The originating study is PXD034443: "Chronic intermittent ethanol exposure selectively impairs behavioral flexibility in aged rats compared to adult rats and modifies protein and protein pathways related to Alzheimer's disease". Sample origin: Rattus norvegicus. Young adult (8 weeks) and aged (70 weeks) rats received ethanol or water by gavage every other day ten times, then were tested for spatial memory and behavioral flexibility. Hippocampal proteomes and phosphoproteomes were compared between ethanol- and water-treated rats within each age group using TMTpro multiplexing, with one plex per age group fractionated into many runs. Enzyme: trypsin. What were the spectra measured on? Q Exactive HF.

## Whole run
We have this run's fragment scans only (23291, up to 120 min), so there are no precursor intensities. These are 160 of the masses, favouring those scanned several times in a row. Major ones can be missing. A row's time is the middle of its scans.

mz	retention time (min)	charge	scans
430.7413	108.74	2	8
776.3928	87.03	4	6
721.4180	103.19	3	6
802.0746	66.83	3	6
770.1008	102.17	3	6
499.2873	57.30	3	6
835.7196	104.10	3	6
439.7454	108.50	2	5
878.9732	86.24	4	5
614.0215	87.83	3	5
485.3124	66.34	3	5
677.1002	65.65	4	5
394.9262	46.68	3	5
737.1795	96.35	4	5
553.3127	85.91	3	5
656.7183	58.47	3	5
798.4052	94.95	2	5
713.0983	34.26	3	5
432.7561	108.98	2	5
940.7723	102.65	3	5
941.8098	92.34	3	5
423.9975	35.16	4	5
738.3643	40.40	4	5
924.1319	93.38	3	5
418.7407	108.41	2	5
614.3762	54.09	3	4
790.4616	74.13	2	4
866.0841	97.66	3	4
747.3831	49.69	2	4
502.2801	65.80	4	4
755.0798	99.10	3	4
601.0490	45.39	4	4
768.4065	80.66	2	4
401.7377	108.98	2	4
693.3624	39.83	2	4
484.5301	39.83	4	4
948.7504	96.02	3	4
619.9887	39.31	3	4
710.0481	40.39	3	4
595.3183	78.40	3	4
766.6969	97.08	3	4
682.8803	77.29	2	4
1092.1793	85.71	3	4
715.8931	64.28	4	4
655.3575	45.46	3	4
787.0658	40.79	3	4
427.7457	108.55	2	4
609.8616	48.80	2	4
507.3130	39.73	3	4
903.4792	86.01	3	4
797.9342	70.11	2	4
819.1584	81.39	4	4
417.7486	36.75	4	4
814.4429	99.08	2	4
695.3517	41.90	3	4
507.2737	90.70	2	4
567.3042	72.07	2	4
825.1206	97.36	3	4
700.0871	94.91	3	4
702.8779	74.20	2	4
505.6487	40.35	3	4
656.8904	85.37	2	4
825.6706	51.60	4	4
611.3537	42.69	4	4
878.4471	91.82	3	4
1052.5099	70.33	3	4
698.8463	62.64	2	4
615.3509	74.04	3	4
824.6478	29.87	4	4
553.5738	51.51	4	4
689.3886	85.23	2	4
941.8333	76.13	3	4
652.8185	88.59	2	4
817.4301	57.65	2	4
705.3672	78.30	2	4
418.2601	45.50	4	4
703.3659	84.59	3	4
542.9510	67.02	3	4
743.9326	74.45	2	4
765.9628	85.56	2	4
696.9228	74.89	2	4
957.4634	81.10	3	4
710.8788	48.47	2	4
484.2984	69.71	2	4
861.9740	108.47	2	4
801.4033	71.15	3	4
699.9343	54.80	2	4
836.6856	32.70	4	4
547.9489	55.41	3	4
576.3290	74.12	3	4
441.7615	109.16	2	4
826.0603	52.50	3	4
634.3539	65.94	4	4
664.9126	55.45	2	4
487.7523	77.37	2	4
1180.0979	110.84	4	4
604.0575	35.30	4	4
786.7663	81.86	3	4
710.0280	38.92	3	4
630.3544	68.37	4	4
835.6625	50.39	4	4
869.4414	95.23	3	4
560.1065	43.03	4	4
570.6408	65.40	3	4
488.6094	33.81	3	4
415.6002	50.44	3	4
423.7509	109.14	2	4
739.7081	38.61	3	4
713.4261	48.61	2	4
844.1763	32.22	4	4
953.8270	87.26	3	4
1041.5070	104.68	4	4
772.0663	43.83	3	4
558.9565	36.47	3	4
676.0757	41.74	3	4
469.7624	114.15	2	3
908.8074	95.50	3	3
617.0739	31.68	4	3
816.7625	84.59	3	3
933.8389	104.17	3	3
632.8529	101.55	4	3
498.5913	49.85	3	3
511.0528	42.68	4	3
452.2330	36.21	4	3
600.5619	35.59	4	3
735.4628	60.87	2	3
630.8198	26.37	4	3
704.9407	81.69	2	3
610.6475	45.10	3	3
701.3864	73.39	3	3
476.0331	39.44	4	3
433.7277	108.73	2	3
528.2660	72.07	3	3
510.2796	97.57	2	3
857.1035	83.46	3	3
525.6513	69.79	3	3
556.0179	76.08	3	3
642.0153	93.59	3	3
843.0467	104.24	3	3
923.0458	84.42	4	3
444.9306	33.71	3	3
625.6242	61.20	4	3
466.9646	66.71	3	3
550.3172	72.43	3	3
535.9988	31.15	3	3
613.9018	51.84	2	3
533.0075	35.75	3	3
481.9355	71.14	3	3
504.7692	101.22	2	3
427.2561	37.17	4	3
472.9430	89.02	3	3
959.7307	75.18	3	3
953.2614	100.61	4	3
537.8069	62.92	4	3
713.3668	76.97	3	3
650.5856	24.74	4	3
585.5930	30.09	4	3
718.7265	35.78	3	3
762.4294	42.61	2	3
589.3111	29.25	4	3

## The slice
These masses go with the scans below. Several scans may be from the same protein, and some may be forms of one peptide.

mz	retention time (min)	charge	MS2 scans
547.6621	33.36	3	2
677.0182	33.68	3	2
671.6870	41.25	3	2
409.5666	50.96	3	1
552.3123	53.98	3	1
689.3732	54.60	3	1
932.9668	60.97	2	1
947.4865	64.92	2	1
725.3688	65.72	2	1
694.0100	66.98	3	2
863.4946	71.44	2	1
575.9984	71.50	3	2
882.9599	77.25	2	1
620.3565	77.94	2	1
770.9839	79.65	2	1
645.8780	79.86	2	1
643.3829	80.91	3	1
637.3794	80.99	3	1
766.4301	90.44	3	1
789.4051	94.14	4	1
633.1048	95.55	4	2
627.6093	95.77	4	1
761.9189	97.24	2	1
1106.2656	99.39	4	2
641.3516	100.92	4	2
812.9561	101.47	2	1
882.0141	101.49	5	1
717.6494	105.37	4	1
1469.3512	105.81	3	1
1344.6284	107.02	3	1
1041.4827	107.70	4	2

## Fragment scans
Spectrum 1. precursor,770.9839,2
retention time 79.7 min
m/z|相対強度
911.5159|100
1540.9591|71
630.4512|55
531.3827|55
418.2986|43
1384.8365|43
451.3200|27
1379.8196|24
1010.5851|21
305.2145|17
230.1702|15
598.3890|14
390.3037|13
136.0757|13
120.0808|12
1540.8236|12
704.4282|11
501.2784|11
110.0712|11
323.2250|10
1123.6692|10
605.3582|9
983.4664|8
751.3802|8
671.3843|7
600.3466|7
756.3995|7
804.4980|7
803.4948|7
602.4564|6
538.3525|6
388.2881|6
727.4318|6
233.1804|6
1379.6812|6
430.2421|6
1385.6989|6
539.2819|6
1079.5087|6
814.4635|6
Top candidate: (tmtpro)-LIVPSEFK(tmtpro), firm
Fragment matches: 120.08 [immonium F], 305.21 [whole tag], 390.30 [a1], 418.30 [b1], 451.32 [y1], 531.38 [b2], 598.39 [y2], 602.46 [a3], 630.45 [b3], 727.43 [y3], 814.46 [y4], 911.52 [y5], 1010.59 [y6], 1123.67 [y7], 1540.96 [p]

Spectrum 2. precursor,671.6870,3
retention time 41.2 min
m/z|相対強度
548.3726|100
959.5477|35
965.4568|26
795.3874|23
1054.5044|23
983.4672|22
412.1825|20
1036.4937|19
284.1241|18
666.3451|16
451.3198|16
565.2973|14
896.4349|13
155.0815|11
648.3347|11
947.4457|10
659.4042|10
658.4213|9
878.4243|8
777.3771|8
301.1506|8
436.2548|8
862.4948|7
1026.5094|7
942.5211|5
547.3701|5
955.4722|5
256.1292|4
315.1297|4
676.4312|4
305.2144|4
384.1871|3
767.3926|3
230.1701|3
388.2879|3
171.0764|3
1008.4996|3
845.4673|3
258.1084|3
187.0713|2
Top candidate: (tmtpro)-METETSAPGEQPK(tmtpro), firm
Fragment matches: 155.08 [internal PG], 187.07 [internal GE], 256.13 [internal SAP], 258.11 [internal EQ], 284.12 [internal PGE], 305.21 [whole tag], 315.13 [internal GEQ], 412.18 [internal PGEQ], 436.25 [b1], 451.32 [y1], 548.37 [y2], 565.30 [b2], 648.33 [b3-H2O], 658.42 [y3-H2O], 659.40 [y3-NH3], 666.35 [b3], 676.43 [y3], 767.39 [a4], 777.38 [b4-H2O], 795.39 [b4], 845.47 [y5-NH3], 862.49 [y5], 878.42 [b5-H2O], 896.43 [b5], 942.52 [y6-NH3], 955.47 [a6], 959.55 [y6], 965.46 [b6-H2O], 983.47 [b6], 1026.51 [a7], 1036.49 [b7-H2O], 1054.50 [b7]

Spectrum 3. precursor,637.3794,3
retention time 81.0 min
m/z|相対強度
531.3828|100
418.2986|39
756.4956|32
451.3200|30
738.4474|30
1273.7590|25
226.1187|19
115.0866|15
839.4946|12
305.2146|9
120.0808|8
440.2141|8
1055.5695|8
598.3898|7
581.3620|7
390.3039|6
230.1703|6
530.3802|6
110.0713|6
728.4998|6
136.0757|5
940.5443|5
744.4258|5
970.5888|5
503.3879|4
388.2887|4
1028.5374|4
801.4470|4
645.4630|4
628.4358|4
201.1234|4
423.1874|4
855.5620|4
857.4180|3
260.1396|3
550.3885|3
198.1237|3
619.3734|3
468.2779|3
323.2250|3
Top candidate: (tmtpro)-LLPQVDTTGT(-h2o)FK(tmtpro), good
Fragment matches: 120.08 [immonium F], 198.12 [internal PQ-CO], 226.12 [internal PQ], 305.21 [whole tag], 390.30 [a1], 418.30 [b1], 440.21 [internal PQVD], 451.32 [y1], 503.39 [a2], 531.38 [b2], 581.36 [y2-NH3], 598.39 [y2], 628.44 [b3], 728.50 [a4], 738.45 [y4], 756.50 [b4], 839.49 [y5], 855.56 [b5], 940.54 [y6], 970.59 [b6], 1055.57 [y7]

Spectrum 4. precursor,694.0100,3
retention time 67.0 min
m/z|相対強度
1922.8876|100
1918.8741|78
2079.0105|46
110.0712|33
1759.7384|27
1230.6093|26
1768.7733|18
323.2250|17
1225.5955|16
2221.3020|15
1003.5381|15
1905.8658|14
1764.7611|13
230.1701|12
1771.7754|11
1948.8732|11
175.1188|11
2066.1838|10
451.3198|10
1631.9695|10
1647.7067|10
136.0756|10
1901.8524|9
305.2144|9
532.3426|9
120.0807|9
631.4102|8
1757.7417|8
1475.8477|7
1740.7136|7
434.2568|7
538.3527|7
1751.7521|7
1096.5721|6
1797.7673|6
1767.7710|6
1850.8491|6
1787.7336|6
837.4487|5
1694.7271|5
Top candidate: (tmtpro)-EYEEEFFQNSK(tmtpro) with a sodium ion in place of a proton (+21.982 Da) (unlocalised), speculative
Fragment matches: 120.08 [immonium F], 136.08 [immonium Y], 305.21 [whole tag], 434.26 [b1], 451.32 [y1], 538.35 [y2], 1225.60 [y7]

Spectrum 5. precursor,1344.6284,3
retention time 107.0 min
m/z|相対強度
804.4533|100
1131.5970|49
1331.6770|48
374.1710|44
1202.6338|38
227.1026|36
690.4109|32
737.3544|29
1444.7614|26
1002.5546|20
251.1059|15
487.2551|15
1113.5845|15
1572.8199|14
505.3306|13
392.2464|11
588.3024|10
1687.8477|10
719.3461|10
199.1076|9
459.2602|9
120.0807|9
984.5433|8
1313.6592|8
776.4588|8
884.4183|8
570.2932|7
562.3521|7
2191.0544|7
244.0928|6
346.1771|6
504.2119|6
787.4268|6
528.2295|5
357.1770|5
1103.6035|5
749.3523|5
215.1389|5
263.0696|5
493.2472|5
Top candidate: (tmtpro)-SLGQNPTEAELQDM(ox)INEVDADGNGTIDFPEFLTM, good
Fragment matches: 120.08 [immonium F], 199.11 [internal PT], 215.14 [internal TI], 227.10 [internal PE], 244.09 [internal QD], 251.11 [y2], 263.07 [internal DM(ox)], 346.18 [y3-H2O], 357.18 [internal LQD], 374.17 [internal FPE], 392.25 [b1], 487.26 [internal PEFL], 493.25 [y4-H2O], 504.21 [internal LQDM(ox)], 505.33 [b2], 528.23 [internal PTEAE], 562.35 [b3], 588.30 [internal PEFLT], 690.41 [b4], 719.35 [y6-H2O], 737.35 [y6], 776.46 [a5], 787.43 [b5-NH3], 804.45 [b5], 884.42 [y7], 984.54 [b7-H2O], 1002.55 [b7], 1103.60 [a8], 1113.58 [b8-H2O], 1131.60 [b8], 1202.63 [b9], 1313.66 [b10-H2O], 1331.68 [b10], 1444.76 [b11], 1572.82 [b12], 1687.85 [b13], 2191.05 [b17]

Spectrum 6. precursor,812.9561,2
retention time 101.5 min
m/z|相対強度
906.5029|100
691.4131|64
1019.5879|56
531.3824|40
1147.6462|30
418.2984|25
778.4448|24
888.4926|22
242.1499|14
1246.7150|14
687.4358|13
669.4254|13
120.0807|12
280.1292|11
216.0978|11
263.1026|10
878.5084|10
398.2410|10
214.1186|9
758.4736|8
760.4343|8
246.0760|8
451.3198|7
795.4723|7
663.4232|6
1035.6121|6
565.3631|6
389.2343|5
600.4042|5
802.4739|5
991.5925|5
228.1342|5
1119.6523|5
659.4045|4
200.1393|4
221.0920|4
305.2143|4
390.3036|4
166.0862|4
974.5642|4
Top candidate: (tmtpro)-LLC(cam)SQLQVVNF, firm
Fragment matches: 120.08 [immonium F], 166.09 [y1], 200.14 [internal QV-CO], 214.12 [internal VN], 216.10 [internal SQ], 228.13 [internal QV], 242.15 [internal QL], 263.10 [y2-NH3], 280.13 [y2], 305.21 [whole tag], 390.30 [a1], 418.30 [b1], 531.38 [b2], 663.42 [a3], 691.41 [b3], 760.43 [b4-H2O], 778.44 [b4], 878.51 [a5], 888.49 [b5-H2O], 906.50 [b5], 991.59 [a6], 1019.59 [b6], 1119.65 [a7], 1147.65 [b7], 1246.72 [b8]

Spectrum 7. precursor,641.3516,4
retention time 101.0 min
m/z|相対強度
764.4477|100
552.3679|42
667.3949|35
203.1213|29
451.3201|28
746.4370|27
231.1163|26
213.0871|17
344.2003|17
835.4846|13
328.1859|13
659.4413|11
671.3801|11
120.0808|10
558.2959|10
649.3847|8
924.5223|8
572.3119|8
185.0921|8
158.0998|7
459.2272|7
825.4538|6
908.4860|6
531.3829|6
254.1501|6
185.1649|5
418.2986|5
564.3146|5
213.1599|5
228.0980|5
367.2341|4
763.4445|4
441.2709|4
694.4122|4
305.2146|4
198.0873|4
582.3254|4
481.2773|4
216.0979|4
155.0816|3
Top candidate: MVLVDLPGVINTVTSGMAPDTK(tmtpro), firm
Fragment matches: 155.08 [internal PG], 185.09 [internal PD-CO], 185.16 [internal VL-CO], 198.09 [internal NT-H2O], 203.12 [a2], 213.09 [internal PD], 213.16 [internal VL], 216.10 [internal NT], 231.12 [b2], 254.15 [internal PGV], 305.21 [whole tag], 328.19 [internal LVD], 344.20 [b3], 367.23 [internal LPGV], 441.27 [internal LVDL], 451.32 [y1], 481.28 [internal PGVIN], 552.37 [y2], 558.30 [b5], 582.33 [internal PGVINT], 649.38 [y3-H2O], 667.39 [y3], 671.38 [b6], 746.44 [y4-H2O], 764.45 [y4], 825.45 [b8], 835.48 [y5], 924.52 [b9]

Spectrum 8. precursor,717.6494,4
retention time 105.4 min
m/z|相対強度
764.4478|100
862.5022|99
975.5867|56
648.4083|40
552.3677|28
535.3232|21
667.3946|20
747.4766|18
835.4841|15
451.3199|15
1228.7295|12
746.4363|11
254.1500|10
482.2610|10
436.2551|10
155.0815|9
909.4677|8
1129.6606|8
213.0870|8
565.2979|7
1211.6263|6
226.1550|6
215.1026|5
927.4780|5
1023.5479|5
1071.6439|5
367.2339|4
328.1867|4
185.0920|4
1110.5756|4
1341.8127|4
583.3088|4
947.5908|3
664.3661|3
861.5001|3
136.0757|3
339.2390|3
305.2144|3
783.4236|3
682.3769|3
Relative to scan 7, the neutral mass is about 305.19 Da heavier. Shared peaks include scan 7's y1, y2, y3, y4 and y5.
Top candidate: (tmtpro)-MVLVDLPGVIN(deam)TVTSGMAPDTK(tmtpro), good
Fragment matches: 155.08 [internal PG], 185.09 [internal PD-CO], 213.09 [internal PD], 215.10 [internal VD], 254.15 [internal PGV], 305.21 [whole tag], 328.19 [internal LVD], 367.23 [internal LPGV], 436.26 [b1], 451.32 [y1], 482.26 [internal PGVIN(deam)], 535.32 [b2], 552.37 [y2], 583.31 [internal PGVIN(deam)T], 648.41 [b3], 667.39 [y3], 746.44 [y4-H2O], 747.48 [b4], 764.45 [y4], 835.48 [y5], 862.50 [b5], 947.59 [a6], 975.59 [b6], 1023.55 [y7], 1110.58 [y8], 1129.66 [b8], 1211.63 [y9], 1228.73 [b9], 1341.81 [b10]

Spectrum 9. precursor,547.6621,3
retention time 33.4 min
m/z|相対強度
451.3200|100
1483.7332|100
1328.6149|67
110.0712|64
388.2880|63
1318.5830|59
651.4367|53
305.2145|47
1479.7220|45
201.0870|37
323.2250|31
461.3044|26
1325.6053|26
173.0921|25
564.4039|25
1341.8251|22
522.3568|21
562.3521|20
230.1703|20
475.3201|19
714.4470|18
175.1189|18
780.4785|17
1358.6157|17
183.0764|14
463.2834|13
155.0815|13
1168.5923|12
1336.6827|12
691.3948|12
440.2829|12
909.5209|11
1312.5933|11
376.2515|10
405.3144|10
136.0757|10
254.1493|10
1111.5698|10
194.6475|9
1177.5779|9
Top candidate: EAVK(tmtpro)EESIK(tmtpro), firm
Fragment matches: 173.09 [a2], 183.08 [b2-H2O], 201.09 [b2], 305.21 [whole tag], 451.32 [y1], 564.40 [y2], 651.44 [y3], 691.39 [internal K(tmtpro)EE], 714.45 [b4-H2O], 780.48 [y4], 909.52 [y5], 1341.83 [y6]

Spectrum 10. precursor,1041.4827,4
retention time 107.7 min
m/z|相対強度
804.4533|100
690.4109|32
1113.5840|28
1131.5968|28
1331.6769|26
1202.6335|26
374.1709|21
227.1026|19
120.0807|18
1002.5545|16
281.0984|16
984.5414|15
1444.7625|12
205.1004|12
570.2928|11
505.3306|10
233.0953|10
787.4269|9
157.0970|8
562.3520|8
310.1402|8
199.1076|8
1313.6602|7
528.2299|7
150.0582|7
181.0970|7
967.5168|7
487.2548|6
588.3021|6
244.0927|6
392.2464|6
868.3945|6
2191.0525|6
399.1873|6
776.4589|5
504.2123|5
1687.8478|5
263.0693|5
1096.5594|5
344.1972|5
Against scan 5, the neutral mass is about 131.04 Da heavier. Shared peaks include that scan's b5, b7, b8, b9, b10, b11, b13 and b17. Shifted by that mass: that scan's y6 to 868.39 (y7 here).
Top candidate: (tmtpro)-SLGQNPTEAELQDM(ox)INEVDADGNGTIDFPEFLTMM, good
Fragment matches: 120.08 [immonium F], 150.06 [y1], 181.10 [internal PT-H2O], 199.11 [internal PT], 205.10 [internal TM-CO], 227.10 [internal PE], 233.10 [internal TM], 244.09 [internal QD], 263.07 [internal DM(ox)], 281.10 [y2], 374.17 [internal FPE], 392.25 [b1], 399.19 [internal PTEA], 487.25 [internal PEFL], 504.21 [internal LQDM(ox)], 505.33 [b2], 528.23 [internal PTEAE], 562.35 [b3], 588.30 [internal PEFLT], 690.41 [b4], 776.46 [a5], 787.43 [b5-NH3], 804.45 [b5], 868.39 [y7], 984.54 [b7-H2O], 1002.55 [b7], 1113.58 [b8-H2O], 1131.60 [b8], 1202.63 [b9], 1313.66 [b10-H2O], 1331.68 [b10], 1444.76 [b11], 1687.85 [b13], 2191.05 [b17]

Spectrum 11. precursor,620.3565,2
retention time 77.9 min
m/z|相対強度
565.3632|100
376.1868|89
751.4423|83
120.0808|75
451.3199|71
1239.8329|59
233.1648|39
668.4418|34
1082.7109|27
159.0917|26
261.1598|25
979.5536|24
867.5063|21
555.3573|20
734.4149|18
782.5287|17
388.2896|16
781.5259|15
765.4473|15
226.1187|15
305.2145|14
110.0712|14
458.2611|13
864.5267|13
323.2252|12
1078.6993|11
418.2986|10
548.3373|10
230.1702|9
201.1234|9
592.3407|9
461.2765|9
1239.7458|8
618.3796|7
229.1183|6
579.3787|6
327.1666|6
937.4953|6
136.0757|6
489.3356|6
Top candidate: FLDLWNK(tmtpro), firm
Fragment matches: 120.08 [immonium F], 159.09 [immonium W], 201.12 [internal LD-CO], 229.12 [internal LD], 233.16 [a2], 261.16 [b2], 305.21 [whole tag], 376.19 [b3], 451.32 [y1], 548.34 [y2-NH3], 565.36 [y2], 734.41 [y3-NH3], 751.44 [y3], 864.53 [y4], 979.55 [y5]

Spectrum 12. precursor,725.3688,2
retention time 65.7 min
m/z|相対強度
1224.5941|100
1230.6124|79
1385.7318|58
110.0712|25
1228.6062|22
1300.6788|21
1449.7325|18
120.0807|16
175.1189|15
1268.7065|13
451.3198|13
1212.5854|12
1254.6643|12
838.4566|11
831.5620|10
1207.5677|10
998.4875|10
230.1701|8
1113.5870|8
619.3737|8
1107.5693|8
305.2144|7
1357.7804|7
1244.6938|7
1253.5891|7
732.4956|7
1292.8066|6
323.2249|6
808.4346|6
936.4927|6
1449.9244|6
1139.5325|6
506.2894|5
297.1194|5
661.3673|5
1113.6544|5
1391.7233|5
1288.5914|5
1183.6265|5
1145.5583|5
Top candidate: (tmtpro)-M(ox)C(cam)LFAGFQR, good
Fragment matches: 120.08 [immonium F], 175.12 [y1], 305.21 [whole tag], 661.37 [b3-CH4SO], 808.43 [b4-CH4SO], 838.46 [y7], 936.49 [b6-CH4SO], 998.49 [y8], 1449.73 [p]

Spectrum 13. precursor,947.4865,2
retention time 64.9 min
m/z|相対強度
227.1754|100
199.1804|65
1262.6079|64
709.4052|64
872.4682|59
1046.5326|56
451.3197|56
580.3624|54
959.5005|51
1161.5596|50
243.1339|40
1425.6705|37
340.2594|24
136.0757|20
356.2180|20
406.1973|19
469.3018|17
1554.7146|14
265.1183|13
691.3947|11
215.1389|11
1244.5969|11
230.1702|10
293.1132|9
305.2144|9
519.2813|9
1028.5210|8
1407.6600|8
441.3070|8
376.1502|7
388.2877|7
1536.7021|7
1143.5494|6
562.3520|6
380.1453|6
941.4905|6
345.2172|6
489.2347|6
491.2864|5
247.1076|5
Top candidate: LLLEYTDSSYEEK(tmtpro), firm
Fragment matches: 136.08 [immonium Y], 199.18 [a2], 215.14 [internal LE-CO], 227.18 [b2], 243.13 [internal LE], 247.11 [internal YT-H2O], 265.12 [internal YT], 293.11 [internal EY], 305.21 [whole tag], 340.26 [b3], 356.22 [internal LLE], 380.15 [internal YTD], 406.20 [internal LEY], 441.31 [a4], 451.32 [y1], 469.30 [b4], 519.28 [internal LLEY], 562.35 [y2-H2O], 580.36 [y2], 691.39 [y3-H2O], 709.41 [y3], 872.47 [y4], 941.49 [y5-H2O], 959.50 [y5], 1028.52 [y6-H2O], 1046.53 [y6], 1143.55 [y7-H2O], 1161.56 [y7], 1244.60 [y8-H2O], 1262.61 [y8], 1407.66 [y9-H2O], 1425.67 [y9], 1536.70 [y10-H2O], 1554.71 [y10]

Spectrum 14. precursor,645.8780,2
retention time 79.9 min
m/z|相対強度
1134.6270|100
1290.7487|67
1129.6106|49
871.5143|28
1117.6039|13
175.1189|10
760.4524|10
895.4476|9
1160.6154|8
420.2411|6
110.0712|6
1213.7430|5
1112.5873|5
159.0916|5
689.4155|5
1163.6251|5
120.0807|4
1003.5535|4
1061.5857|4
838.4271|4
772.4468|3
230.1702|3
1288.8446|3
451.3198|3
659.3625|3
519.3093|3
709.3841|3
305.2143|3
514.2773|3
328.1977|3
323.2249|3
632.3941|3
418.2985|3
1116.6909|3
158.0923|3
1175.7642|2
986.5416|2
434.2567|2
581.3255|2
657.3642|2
Top candidate: (tmtpro)-DVLGAWGLR, firm
Fragment matches: 158.09 [y1-NH3], 159.09 [immonium W], 175.12 [y1], 305.21 [whole tag], 328.20 [y3-NH3], 420.24 [b1], 514.28 [y4-NH3], 519.31 [b2], 632.39 [b3], 659.36 [y6], 689.42 [b4], 760.45 [b5], 772.45 [y7], 871.51 [y8], 1003.55 [b7], 1290.75 [p]

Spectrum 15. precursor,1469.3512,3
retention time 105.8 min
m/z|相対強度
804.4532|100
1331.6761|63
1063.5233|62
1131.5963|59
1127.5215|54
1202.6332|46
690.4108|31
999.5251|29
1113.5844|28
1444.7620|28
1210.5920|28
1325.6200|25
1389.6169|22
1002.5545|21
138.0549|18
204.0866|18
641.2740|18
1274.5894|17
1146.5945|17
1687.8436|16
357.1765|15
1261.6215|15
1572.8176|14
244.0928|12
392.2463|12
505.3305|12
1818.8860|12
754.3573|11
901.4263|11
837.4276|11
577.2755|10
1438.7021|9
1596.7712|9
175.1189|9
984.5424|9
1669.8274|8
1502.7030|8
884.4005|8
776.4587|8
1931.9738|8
Compared with scan 10, the neutral mass is about 243.13 Da heavier. Recurring here: scan 10's b4, b5, b7, b8, b9, b10, b11 and b13.
Top candidate: (tmtpro)-SLGQNPTEAELQDMINEVDADGNGTIDFPEFLTM(ox)M(ox)AR, firm
Fragment matches: 175.12 [y1], 244.09 [internal QD], 357.18 [internal LQD], 392.25 [b1], 505.33 [b2], 577.28 [y5-CH4SO], 641.27 [y5], 690.41 [b4], 754.36 [y6], 776.46 [a5], 804.45 [b5], 837.43 [y7-CH4SO], 884.40 [y7-NH3], 901.43 [y7], 984.54 [b7-H2O], 1002.55 [b7], 1063.52 [y9-CH4SO], 1113.58 [b8-H2O], 1127.52 [y9], 1131.60 [b8], 1202.63 [b9], 1210.59 [y10-CH4SO], 1274.59 [y10], 1325.62 [y11-CH4SO], 1331.68 [b10], 1389.62 [y11], 1438.70 [y12-CH4SO], 1444.76 [b11], 1502.70 [y12], 1572.82 [b12], 1596.77 [y14-CH4SO], 1669.83 [b13-H2O], 1687.84 [b13], 1818.89 [b14], 1931.97 [b15]

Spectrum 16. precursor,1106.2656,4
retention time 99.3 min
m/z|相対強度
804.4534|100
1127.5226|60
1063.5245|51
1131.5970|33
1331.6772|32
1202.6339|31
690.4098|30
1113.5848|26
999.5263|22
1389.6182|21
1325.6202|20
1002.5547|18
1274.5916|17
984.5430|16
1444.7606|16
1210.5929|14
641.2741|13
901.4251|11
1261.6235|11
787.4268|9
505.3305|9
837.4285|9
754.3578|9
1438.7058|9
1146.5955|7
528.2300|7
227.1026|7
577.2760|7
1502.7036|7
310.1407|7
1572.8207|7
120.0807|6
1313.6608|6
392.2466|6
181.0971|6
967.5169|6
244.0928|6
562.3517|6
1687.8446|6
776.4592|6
Compared with scan 15, the neutral mass is about 16.00 Da heavier. Shared peaks include scan 15's b13, y5, y6, y7, y9, y10, y11 and y12.
Top candidate: (tmtpro)-SLGQNPTEAELQDM(ox)INEVDADGNGTIDFPEFLTMM(diox)AR, tentative; or (tmtpro)-SLGQNPTEAELQDM(ox)INEVDADGNGTIDFPEFLTM(diox)MAR, speculative
Fragment matches, assuming the first: 120.08 [immonium F], 227.10 [internal PE], 244.09 [internal QD], 392.25 [b1], 505.33 [b2], 528.23 [internal PTEAE], 562.35 [b3], 641.27 [y5], 690.41 [b4], 754.36 [y6], 776.46 [a5], 787.43 [b5-NH3], 804.45 [b5], 901.43 [y7], 984.54 [b7-H2O], 1002.55 [b7], 1113.58 [b8-H2O], 1127.52 [y9], 1131.60 [b8], 1202.63 [b9], 1274.59 [y10], 1313.66 [b10-H2O], 1331.68 [b10], 1389.62 [y11], 1444.76 [b11], 1502.70 [y12], 1572.82 [b12], 1687.84 [b13]

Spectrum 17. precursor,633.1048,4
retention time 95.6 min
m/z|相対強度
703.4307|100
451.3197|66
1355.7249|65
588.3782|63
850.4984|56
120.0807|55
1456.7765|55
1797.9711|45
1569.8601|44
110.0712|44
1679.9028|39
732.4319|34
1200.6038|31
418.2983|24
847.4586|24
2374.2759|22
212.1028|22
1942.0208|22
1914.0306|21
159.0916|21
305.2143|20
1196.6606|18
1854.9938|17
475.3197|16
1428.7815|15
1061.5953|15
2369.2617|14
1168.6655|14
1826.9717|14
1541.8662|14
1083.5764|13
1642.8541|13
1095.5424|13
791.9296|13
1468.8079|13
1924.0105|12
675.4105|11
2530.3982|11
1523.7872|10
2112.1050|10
Top candidate: none found

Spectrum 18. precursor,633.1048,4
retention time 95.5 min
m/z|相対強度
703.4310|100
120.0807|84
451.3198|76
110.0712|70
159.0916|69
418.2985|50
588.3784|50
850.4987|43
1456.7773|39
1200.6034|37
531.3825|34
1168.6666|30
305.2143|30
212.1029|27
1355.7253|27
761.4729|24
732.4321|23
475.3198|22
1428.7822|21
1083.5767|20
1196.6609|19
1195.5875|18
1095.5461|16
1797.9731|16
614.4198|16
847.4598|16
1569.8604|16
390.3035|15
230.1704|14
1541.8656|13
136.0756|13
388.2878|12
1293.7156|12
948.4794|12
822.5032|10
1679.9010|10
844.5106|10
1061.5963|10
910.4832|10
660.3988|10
Top candidate: no confident match

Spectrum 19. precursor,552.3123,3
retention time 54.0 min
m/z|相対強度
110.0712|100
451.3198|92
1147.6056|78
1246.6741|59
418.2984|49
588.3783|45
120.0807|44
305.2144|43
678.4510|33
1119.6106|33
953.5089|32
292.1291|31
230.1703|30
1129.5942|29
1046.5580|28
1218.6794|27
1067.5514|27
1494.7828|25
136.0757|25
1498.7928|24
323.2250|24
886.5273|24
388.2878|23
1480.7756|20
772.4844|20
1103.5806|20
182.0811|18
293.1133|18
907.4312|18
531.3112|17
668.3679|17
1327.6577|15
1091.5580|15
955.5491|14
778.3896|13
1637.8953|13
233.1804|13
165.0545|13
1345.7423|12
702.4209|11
Top candidate: (tmtpro)-LLFC(cam)DNHK(tmtpro), firm
Fragment matches: 110.07 [immonium H], 120.08 [immonium F], 305.21 [whole tag], 418.30 [b1], 451.32 [y1], 588.38 [y2], 678.45 [b3], 702.42 [y3], 953.51 [b5], 1067.55 [b6]

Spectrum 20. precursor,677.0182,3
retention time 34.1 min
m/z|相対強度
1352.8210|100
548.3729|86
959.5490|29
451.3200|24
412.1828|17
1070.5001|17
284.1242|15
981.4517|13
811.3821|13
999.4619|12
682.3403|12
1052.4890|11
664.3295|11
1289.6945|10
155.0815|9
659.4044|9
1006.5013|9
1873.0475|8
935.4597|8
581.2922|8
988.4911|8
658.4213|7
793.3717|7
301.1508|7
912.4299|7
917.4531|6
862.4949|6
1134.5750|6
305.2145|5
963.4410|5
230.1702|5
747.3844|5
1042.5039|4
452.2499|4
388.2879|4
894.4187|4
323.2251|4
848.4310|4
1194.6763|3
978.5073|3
Relative to scan 2, this peptide measures about 15.99 Da heavier. Shared peaks include that scan's y1, y2, y5 and y6. Moved by the same mass: that scan's b1 to 452.25, b2 to 581.29, b3 to 682.34, b4 to 811.38, b5 to 912.43.
Top candidate: (tmtpro)-M(ox)ETETSAPGEQPK(tmtpro), firm
Fragment matches: 155.08 [internal PG], 284.12 [internal PGE], 305.21 [whole tag], 412.18 [internal PGEQ], 451.32 [y1], 452.25 [b1], 548.37 [y2], 581.29 [b2], 658.42 [y3-H2O], 659.40 [y3-NH3], 664.33 [b3-H2O], 682.34 [b3], 747.38 [b4-CH4SO], 793.37 [b4-H2O], 811.38 [b4], 848.43 [b5-CH4SO], 862.49 [y5], 894.42 [b5-H2O], 912.43 [b5], 935.46 [b6-CH4SO], 959.55 [y6], 981.45 [b6-H2O], 999.46 [b6], 1006.50 [b7-CH4SO], 1042.50 [a7], 1052.49 [b7-H2O], 1070.50 [b7]

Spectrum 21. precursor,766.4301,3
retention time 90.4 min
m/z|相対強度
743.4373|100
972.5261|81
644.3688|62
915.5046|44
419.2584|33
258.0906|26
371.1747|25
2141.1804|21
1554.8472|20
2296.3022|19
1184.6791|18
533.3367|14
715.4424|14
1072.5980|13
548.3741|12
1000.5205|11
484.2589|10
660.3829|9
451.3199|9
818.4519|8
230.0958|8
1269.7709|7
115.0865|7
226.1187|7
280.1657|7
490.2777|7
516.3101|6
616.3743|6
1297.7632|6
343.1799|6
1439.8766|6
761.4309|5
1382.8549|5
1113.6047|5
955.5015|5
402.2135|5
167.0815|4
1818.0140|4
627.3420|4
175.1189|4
Top candidate: (tmtpro)-NPQVPC(cam)ILVGPGTGIAPFR, firm
Fragment matches: 175.12 [y1], 226.12 [internal PQ], 230.10 [internal PC(cam)-CO], 258.09 [internal PC(cam)], 371.17 [internal PC(cam)I], 402.21 [y3-NH3], 419.26 [b1], 484.26 [internal PC(cam)IL], 490.28 [y4], 516.31 [b2], 616.37 [a3], 627.34 [b3-NH3], 644.37 [b3], 660.38 [y6], 715.44 [a4], 743.44 [b4], 761.43 [y7], 818.45 [y8], 915.50 [y9], 955.50 [y10-NH3], 972.53 [y10], 1000.52 [b6], 1113.60 [b7], 1184.68 [y12], 1297.76 [y13], 1554.85 [y15]

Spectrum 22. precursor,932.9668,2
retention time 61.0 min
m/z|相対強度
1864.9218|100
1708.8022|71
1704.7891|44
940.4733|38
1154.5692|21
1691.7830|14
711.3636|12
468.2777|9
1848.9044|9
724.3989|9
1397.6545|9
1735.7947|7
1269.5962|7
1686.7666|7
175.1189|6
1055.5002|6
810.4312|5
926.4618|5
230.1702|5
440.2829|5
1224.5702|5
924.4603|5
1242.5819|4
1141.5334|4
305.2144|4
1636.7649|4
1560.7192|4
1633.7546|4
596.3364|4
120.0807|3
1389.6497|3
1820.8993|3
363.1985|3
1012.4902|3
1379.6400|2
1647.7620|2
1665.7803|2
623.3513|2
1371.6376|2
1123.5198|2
Top candidate: (tmtpro)-YQDVDSETFISTR, firm
Fragment matches: 120.08 [immonium F], 175.12 [y1], 305.21 [whole tag], 363.20 [y3], 440.28 [a1], 468.28 [b1], 596.34 [b2], 623.35 [y5], 711.36 [b3], 724.40 [y6], 810.43 [b4], 924.46 [p-NH3++], 940.47 [y8], 1012.49 [b6], 1055.50 [y9], 1123.52 [b7-H2O], 1141.53 [b7], 1154.57 [y10], 1224.57 [b8-H2O], 1242.58 [b8], 1269.60 [y11], 1371.64 [b9-H2O], 1379.64 [y12-H2O], 1389.65 [b9], 1397.65 [y12], 1864.92 [p]

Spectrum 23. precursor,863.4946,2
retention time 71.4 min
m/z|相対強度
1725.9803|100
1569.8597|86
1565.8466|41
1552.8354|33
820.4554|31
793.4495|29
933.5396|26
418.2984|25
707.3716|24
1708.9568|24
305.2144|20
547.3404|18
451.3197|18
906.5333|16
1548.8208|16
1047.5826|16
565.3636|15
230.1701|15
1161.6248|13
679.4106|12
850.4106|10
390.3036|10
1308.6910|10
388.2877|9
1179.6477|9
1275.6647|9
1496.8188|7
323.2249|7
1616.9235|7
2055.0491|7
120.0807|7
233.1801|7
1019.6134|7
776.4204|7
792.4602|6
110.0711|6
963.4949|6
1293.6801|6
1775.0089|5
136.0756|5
Top candidate: (tmtpro)-LEC(cam)LLNNNK(tmtpro), firm
Fragment matches: 305.21 [whole tag], 390.30 [a1], 418.30 [b1], 451.32 [y1], 547.34 [b2], 565.36 [y2], 679.41 [y3], 707.37 [b3], 776.42 [y4-NH3], 792.46 [a4], 793.45 [y4], 820.46 [b4], 906.53 [y5], 933.54 [b5], 1019.61 [y6], 1047.58 [b6], 1161.62 [b7], 1179.65 [y7], 1275.66 [b8], 1308.69 [y8], 1725.98 [p]

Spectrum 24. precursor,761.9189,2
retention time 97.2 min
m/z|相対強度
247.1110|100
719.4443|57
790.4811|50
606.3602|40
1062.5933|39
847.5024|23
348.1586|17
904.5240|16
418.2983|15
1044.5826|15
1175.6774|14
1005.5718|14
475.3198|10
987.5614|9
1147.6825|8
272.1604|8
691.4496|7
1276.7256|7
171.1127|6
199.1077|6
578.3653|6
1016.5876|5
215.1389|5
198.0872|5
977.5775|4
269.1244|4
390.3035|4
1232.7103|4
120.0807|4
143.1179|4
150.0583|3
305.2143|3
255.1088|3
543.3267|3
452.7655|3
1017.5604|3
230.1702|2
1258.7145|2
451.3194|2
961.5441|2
Top candidate: (tmtpro)-LGMIAGGTGITPM, firm
Fragment matches: 143.12 [internal GI-CO], 150.06 [y1], 171.11 [internal GI], 199.11 [internal TP], 215.14 [internal IT], 247.11 [y2], 272.16 [internal TGI], 305.21 [whole tag], 348.16 [y3], 390.30 [a1], 418.30 [b1], 475.32 [b2], 578.37 [a3], 606.36 [b3], 691.45 [a4], 719.44 [b4], 790.48 [b5], 847.50 [b6], 904.52 [b7], 977.58 [a8], 987.56 [b8-H2O], 1005.57 [b8], 1044.58 [b9-H2O], 1062.59 [b9], 1147.68 [a10], 1175.68 [b10], 1258.71 [b11-H2O], 1276.73 [b11]

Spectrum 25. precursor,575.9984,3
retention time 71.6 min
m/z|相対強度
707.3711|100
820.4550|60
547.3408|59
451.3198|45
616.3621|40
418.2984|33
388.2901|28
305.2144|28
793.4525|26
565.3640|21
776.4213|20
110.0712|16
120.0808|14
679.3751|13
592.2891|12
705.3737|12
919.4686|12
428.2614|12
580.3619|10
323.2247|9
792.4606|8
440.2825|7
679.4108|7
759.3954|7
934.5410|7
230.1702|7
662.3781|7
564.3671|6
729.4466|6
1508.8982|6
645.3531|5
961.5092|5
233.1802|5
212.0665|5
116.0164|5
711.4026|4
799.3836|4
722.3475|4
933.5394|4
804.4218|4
The same neutral mass as scan 23, at another charge and at about the same time. Shared peaks include that scan's b2, b3, b4, b5, y1, y2, y3 and y4.
Top candidate: (tmtpro)-LEC(cam)LLNNNK(tmtpro), firm
Fragment matches: 305.21 [whole tag], 418.30 [b1], 451.32 [y1], 547.34 [b2], 565.36 [y2], 662.38 [y3-NH3], 679.38 [a3], 679.41 [y3], 707.37 [b3], 776.42 [y4-NH3], 792.46 [a4], 793.45 [y4], 820.46 [b4], 933.54 [b5]

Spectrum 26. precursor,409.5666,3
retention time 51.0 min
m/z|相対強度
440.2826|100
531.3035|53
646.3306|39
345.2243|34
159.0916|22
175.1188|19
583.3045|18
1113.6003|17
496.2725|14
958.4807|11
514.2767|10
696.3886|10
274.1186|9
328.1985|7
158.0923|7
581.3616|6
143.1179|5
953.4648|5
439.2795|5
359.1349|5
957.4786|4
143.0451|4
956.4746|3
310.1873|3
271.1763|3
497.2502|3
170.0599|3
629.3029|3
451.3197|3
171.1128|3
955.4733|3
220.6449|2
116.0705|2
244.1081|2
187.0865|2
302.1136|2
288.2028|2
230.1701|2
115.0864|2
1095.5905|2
Top candidate: (tmtpro)-LYDWGLR, firm
Fragment matches: 143.12 [internal GL-CO], 158.09 [y1-NH3], 159.09 [immonium W], 171.11 [internal GL], 175.12 [y1], 244.11 [internal WG], 271.18 [y2-NH3], 274.12 [internal DW-CO], 288.20 [y2], 302.11 [internal DW], 328.20 [y3-NH3], 345.22 [y3], 359.13 [internal DWG], 514.28 [y4-NH3], 531.30 [y4], 581.36 [b2], 629.30 [y5-NH3], 646.33 [y5], 696.39 [b3]

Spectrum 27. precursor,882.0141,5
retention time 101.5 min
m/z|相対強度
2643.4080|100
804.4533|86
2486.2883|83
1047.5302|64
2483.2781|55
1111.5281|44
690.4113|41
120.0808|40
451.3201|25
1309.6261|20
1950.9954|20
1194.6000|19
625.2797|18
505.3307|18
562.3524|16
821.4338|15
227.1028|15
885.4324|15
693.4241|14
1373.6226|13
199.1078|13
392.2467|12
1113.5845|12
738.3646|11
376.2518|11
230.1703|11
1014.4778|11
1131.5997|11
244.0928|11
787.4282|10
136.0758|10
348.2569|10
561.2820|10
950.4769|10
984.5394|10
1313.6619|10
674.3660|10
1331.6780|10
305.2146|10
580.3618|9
The same neutral mass as scan 15, at another charge, but 4 min earlier. A modification may sit on another residue here, which would move the fragments between the two sites. Shared peaks include scan 15's b1, b2, b4, b5, b8 and b10.
Top candidate: (tmtpro)-SLGQNPTEAELQDM(ox)INEVDADGNGTIDFPEFLTMM(ox)AR, tentative; or (tmtpro)-SLGQNPTEAELQDM(ox)INEVDADGNGTIDFPEFLTM(ox)MAR, speculative
Fragment matches, assuming the first: 120.08 [immonium F], 199.11 [internal PT], 227.10 [internal PE], 244.09 [internal QD], 305.21 [whole tag], 392.25 [b1], 505.33 [b2], 561.28 [y5-CH4SO], 562.35 [b3], 625.28 [y5], 674.37 [y6-CH4SO], 690.41 [b4], 738.36 [y6], 787.43 [b5-NH3], 804.45 [b5], 821.43 [y7-CH4SO], 885.43 [y7], 950.48 [y8-CH4SO], 984.54 [b7-H2O], 1014.48 [y8], 1047.53 [y9-CH4SO], 1111.53 [y9], 1113.58 [b8-H2O], 1131.60 [b8], 1194.60 [y10-CH4SO], 1309.63 [y11-CH4SO], 1313.66 [b10-H2O], 1331.68 [b10], 1373.62 [y11]

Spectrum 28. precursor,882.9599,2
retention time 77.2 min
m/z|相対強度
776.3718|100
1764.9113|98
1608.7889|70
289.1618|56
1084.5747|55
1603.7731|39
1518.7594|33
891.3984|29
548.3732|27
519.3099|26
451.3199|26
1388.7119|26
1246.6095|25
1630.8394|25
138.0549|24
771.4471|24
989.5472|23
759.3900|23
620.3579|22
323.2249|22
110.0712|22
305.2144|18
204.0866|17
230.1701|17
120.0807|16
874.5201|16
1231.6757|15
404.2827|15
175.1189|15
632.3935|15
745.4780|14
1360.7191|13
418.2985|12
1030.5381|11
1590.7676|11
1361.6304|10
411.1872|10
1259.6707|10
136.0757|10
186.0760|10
Top candidate: (tmtpro)-VDILEN(deam)QLMDNR, firm
Fragment matches: 175.12 [y1], 289.16 [y2], 305.21 [whole tag], 404.28 [b1], 519.31 [b2], 632.39 [b3], 745.48 [b4], 776.37 [y6], 874.52 [b5], 891.40 [y7], 989.55 [b6], 1246.61 [y10], 1361.63 [y11], 1764.91 [p]

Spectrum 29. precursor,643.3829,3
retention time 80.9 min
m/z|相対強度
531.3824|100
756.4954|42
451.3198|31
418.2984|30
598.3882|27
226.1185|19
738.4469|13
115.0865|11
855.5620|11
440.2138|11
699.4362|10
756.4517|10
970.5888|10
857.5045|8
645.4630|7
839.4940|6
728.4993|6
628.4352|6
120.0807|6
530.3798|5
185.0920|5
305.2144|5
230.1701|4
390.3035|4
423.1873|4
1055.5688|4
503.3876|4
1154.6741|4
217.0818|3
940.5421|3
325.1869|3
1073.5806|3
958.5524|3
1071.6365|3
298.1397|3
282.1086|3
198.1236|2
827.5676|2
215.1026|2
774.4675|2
Relative to scan 3, this peptide measures about 18.01 Da heavier. The peaks in common include that scan's b1, b2, b3, b4, b5, b6, y1 and y2. Moved by the same mass: that scan's y4 to 756.45, y5 to 857.50, y6 to 958.55, y7 to 1073.58.
Top candidate: (tmtpro)-LLPQVDTTGTFK(tmtpro), firm
Fragment matches: 120.08 [immonium F], 198.12 [internal PQ-CO], 215.10 [internal VD], 217.08 [internal DT], 226.12 [internal PQ], 305.21 [whole tag], 325.19 [internal PQV], 390.30 [a1], 418.30 [b1], 440.21 [internal PQVD], 451.32 [y1], 503.39 [a2], 531.38 [b2], 598.39 [y2], 628.44 [b3], 699.44 [y3], 728.50 [a4], 738.45 [y4-H2O], 756.45 [y4], 756.50 [b4], 827.57 [a5], 839.49 [y5-H2O], 855.56 [b5], 857.50 [y5], 940.54 [y6-H2O], 958.55 [y6], 970.59 [b6], 1055.57 [y7-H2O], 1071.64 [b7], 1073.58 [y7], 1154.67 [b8-H2O]

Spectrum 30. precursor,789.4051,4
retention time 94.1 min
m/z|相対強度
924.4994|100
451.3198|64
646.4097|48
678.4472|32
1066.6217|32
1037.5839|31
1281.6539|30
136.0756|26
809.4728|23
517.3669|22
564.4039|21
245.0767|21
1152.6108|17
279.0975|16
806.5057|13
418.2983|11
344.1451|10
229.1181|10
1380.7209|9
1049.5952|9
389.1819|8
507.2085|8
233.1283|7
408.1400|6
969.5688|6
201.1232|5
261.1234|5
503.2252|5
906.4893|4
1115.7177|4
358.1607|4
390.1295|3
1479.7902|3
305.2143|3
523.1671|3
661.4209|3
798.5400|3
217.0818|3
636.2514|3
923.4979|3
Top candidate: (tmtpro)-LVEYDIDEVVYDEDSPYQNIK(tmtpro), firm
Fragment matches: 136.08 [immonium Y], 201.12 [internal VE-CO], 217.08 [internal DE-CO], 229.12 [internal VE], 233.13 [internal PY-CO], 245.08 [internal DE], 261.12 [internal PY], 279.10 [internal YD], 305.21 [whole tag], 344.15 [internal DID], 358.16 [internal IDE], 389.18 [internal PYQ], 390.13 [internal EYD-H2O], 408.14 [internal EYD], 418.30 [b1], 451.32 [y1], 503.23 [internal PYQN], 507.21 [internal VEYD], 517.37 [b2], 523.17 [internal YDED], 564.40 [y2], 646.41 [b3], 661.42 [y3-NH3], 678.45 [y3], 806.51 [y4], 809.47 [b4], 906.49 [b5-H2O], 924.50 [b5], 969.57 [y5], 1037.58 [b6], 1049.60 [y6-NH3], 1066.62 [y6], 1152.61 [b7], 1281.65 [b8], 1380.72 [b9], 1479.79 [b10]

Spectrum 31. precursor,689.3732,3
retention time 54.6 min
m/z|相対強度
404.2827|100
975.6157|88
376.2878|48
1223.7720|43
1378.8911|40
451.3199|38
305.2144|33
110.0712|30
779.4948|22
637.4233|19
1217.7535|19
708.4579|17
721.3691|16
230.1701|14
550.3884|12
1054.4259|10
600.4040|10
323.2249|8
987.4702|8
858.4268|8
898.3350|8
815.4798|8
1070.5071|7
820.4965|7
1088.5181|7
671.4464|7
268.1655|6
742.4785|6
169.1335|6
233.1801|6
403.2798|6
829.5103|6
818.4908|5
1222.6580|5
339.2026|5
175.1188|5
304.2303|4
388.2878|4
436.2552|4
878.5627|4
Top candidate: (tmtpro)-EGTEHETLEVWK(tmtpro), good
Fragment matches: 110.07 [immonium H], 305.21 [whole tag], 451.32 [y1], 721.37 [b4], 858.43 [b5], 987.47 [b6], 1070.51 [b7-H2O], 1088.52 [b7]
Probably co-isolated: (tmtpro)-VPVAASVK(tmtpro), 2+, precursor 689.95. Ions: 550.39 [y2], 600.40 [b3], 637.42 [y3], 708.46 [y4], 742.48 [b5], 779.49 [y5], 829.51 [b6], 878.56 [y6], 975.62 [y7]

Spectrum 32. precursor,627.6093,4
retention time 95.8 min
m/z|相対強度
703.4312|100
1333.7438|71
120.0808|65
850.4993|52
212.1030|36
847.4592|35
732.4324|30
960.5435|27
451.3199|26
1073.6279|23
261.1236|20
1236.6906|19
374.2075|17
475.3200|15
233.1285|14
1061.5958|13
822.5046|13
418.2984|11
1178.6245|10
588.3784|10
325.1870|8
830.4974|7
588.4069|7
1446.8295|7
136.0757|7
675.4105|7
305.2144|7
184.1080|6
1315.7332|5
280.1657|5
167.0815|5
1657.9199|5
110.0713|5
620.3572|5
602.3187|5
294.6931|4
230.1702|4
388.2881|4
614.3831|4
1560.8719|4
Top candidate: (tmtpro)-LGLDFPNLPYLIDGSHK(tmtpro), firm
Fragment matches: 110.07 [immonium H], 120.08 [immonium F], 136.08 [immonium Y], 184.11 [internal PN-CO], 212.10 [internal PN], 233.13 [internal PY-CO], 261.12 [internal PY], 294.69 [y2++], 305.21 [whole tag], 325.19 [internal PNL], 374.21 [internal LPY], 418.30 [b1], 451.32 [y1], 475.32 [b2], 588.38 [y2], 588.41 [b3], 602.32 [internal PYLID], 675.41 [y3], 703.43 [b4], 732.43 [y4], 822.50 [a5], 847.46 [y5], 850.50 [b5], 960.54 [y6], 1061.60 [b7], 1073.63 [y7], 1236.69 [y8], 1315.73 [y9-H2O], 1333.74 [y9], 1446.83 [y10], 1560.87 [y11], 1657.92 [y12]

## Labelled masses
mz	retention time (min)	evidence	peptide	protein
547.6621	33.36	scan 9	EAVK(tmtpro)EESIK(tmtpro)	Opa1
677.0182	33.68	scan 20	(tmtpro)-M(ox)ETETSAPGEQPK(tmtpro)	Slc4a4
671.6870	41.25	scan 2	(tmtpro)-METETSAPGEQPK(tmtpro)	Slc4a4
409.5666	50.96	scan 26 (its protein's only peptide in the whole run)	(tmtpro)-LYDWGLR	Apoo (rests on one peptide)
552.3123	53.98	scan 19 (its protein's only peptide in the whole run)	(tmtpro)-LLFC(cam)DNHK(tmtpro)	Edc4 (rests on one peptide)
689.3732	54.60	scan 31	(tmtpro)-EGTEHETLEVWK(tmtpro)	Ddn
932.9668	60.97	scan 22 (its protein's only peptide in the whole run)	(tmtpro)-YQDVDSETFISTR	Thnsl1 (rests on one peptide)
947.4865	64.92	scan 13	LLLEYTDSSYEEK(tmtpro)	Gstm7 (or a close relative)
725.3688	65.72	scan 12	(tmtpro)-M(ox)C(cam)LFAGFQR	Hnrnpu
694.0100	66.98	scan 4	(tmtpro)-EYEEEFFQNSK(tmtpro) + a sodium ion in place of a proton (+21.982 Da) (site open) (only a guess)	Opa1, if the peptide is right
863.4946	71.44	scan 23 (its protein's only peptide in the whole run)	(tmtpro)-LEC(cam)LLNNNK(tmtpro)	Dcaf7 (rests on one peptide)
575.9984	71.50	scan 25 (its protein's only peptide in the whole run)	(tmtpro)-LEC(cam)LLNNNK(tmtpro)	Dcaf7 (rests on one peptide)
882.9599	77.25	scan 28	(tmtpro)-VDILEN(deam)QLMDNR	Gstm7
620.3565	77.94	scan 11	FLDLWNK(tmtpro)	Dcun1d1
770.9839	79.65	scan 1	(tmtpro)-LIVPSEFK(tmtpro)	Slc4a4
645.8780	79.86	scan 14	(tmtpro)-DVLGAWGLR	Ddn
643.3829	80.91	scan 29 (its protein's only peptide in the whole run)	(tmtpro)-LLPQVDTTGTFK(tmtpro)	Slc27a1 (rests on one peptide)
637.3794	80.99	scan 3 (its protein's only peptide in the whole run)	(tmtpro)-LLPQVDTTGT(-h2o)FK(tmtpro)	Slc27a1 (rests on one peptide)
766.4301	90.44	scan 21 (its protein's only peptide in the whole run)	(tmtpro)-NPQVPC(cam)ILVGPGTGIAPFR	Nos1 (rests on one peptide)
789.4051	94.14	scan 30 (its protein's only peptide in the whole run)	(tmtpro)-LVEYDIDEVVYDEDSPYQNIK(tmtpro)	Sms (rests on one peptide)
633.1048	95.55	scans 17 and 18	unknown	-
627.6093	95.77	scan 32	(tmtpro)-LGLDFPNLPYLIDGSHK(tmtpro)	Gstm7 (or a close relative)
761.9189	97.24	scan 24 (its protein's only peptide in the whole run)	(tmtpro)-LGMIAGGTGITPM	Cyb5r1 (or a close relative) (rests on one peptide)
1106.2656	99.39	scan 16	(tmtpro)-SLGQNPTEAELQDM(ox)INEVDADGNGTIDFPEFLTMM(diox)AR (site uncertain)	Calm1
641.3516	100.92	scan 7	MVLVDLPGVINTVTSGMAPDTK(tmtpro)	Opa1
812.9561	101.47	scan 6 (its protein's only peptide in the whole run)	(tmtpro)-LLC(cam)SQLQVVNF	Zwint (rests on one peptide)
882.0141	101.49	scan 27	(tmtpro)-SLGQNPTEAELQDM(ox)INEVDADGNGTIDFPEFLTMM(ox)AR (site uncertain)	Calm1
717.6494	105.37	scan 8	(tmtpro)-MVLVDLPGVIN(deam)TVTSGMAPDTK(tmtpro)	Opa1
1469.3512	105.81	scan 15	(tmtpro)-SLGQNPTEAELQDMINEVDADGNGTIDFPEFLTM(ox)M(ox)AR	Calm1
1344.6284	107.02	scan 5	(tmtpro)-SLGQNPTEAELQDM(ox)INEVDADGNGTIDFPEFLTM	Calm1
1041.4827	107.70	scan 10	(tmtpro)-SLGQNPTEAELQDM(ox)INEVDADGNGTIDFPEFLTMM	Calm1

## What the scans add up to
- Scans 1, 2 and 20: 2 peptides of Electrogenic sodium bicarbonate cotransporter 1 (Slc4a4, Q9JI66). These scans cover residues 753-760 and 857-869 of its 1079 residues.
- Scans 5, 10, 15, 16 and 27: 3 peptides of Calmodulin-1 (Calm1, P0DP29). These scans cover residues 39-75 of its 149 residues.
- Scans 7, 8 and 9: 2 peptides of Dynamin-like GTPase OPA1, mitochondrial (Opa1, Q2TA68). These scans cover residues 394-415 and 702-710 of its 960 residues. Scan 4 may belong here too.
- Scans 13, 28 and 32: 3 peptides of Glutathione S-transferase Mu 7 (Gstm7, P08009). These scans cover residues 19-31, 53-69 and 97-108 of its 218 residues. 2 of the peptides could also come from a close relative.
- Scans 14 and 31: 2 peptides of Dendrin (Ddn, P50617). These scans cover residues 280-288 and 418-429 of its 707 residues.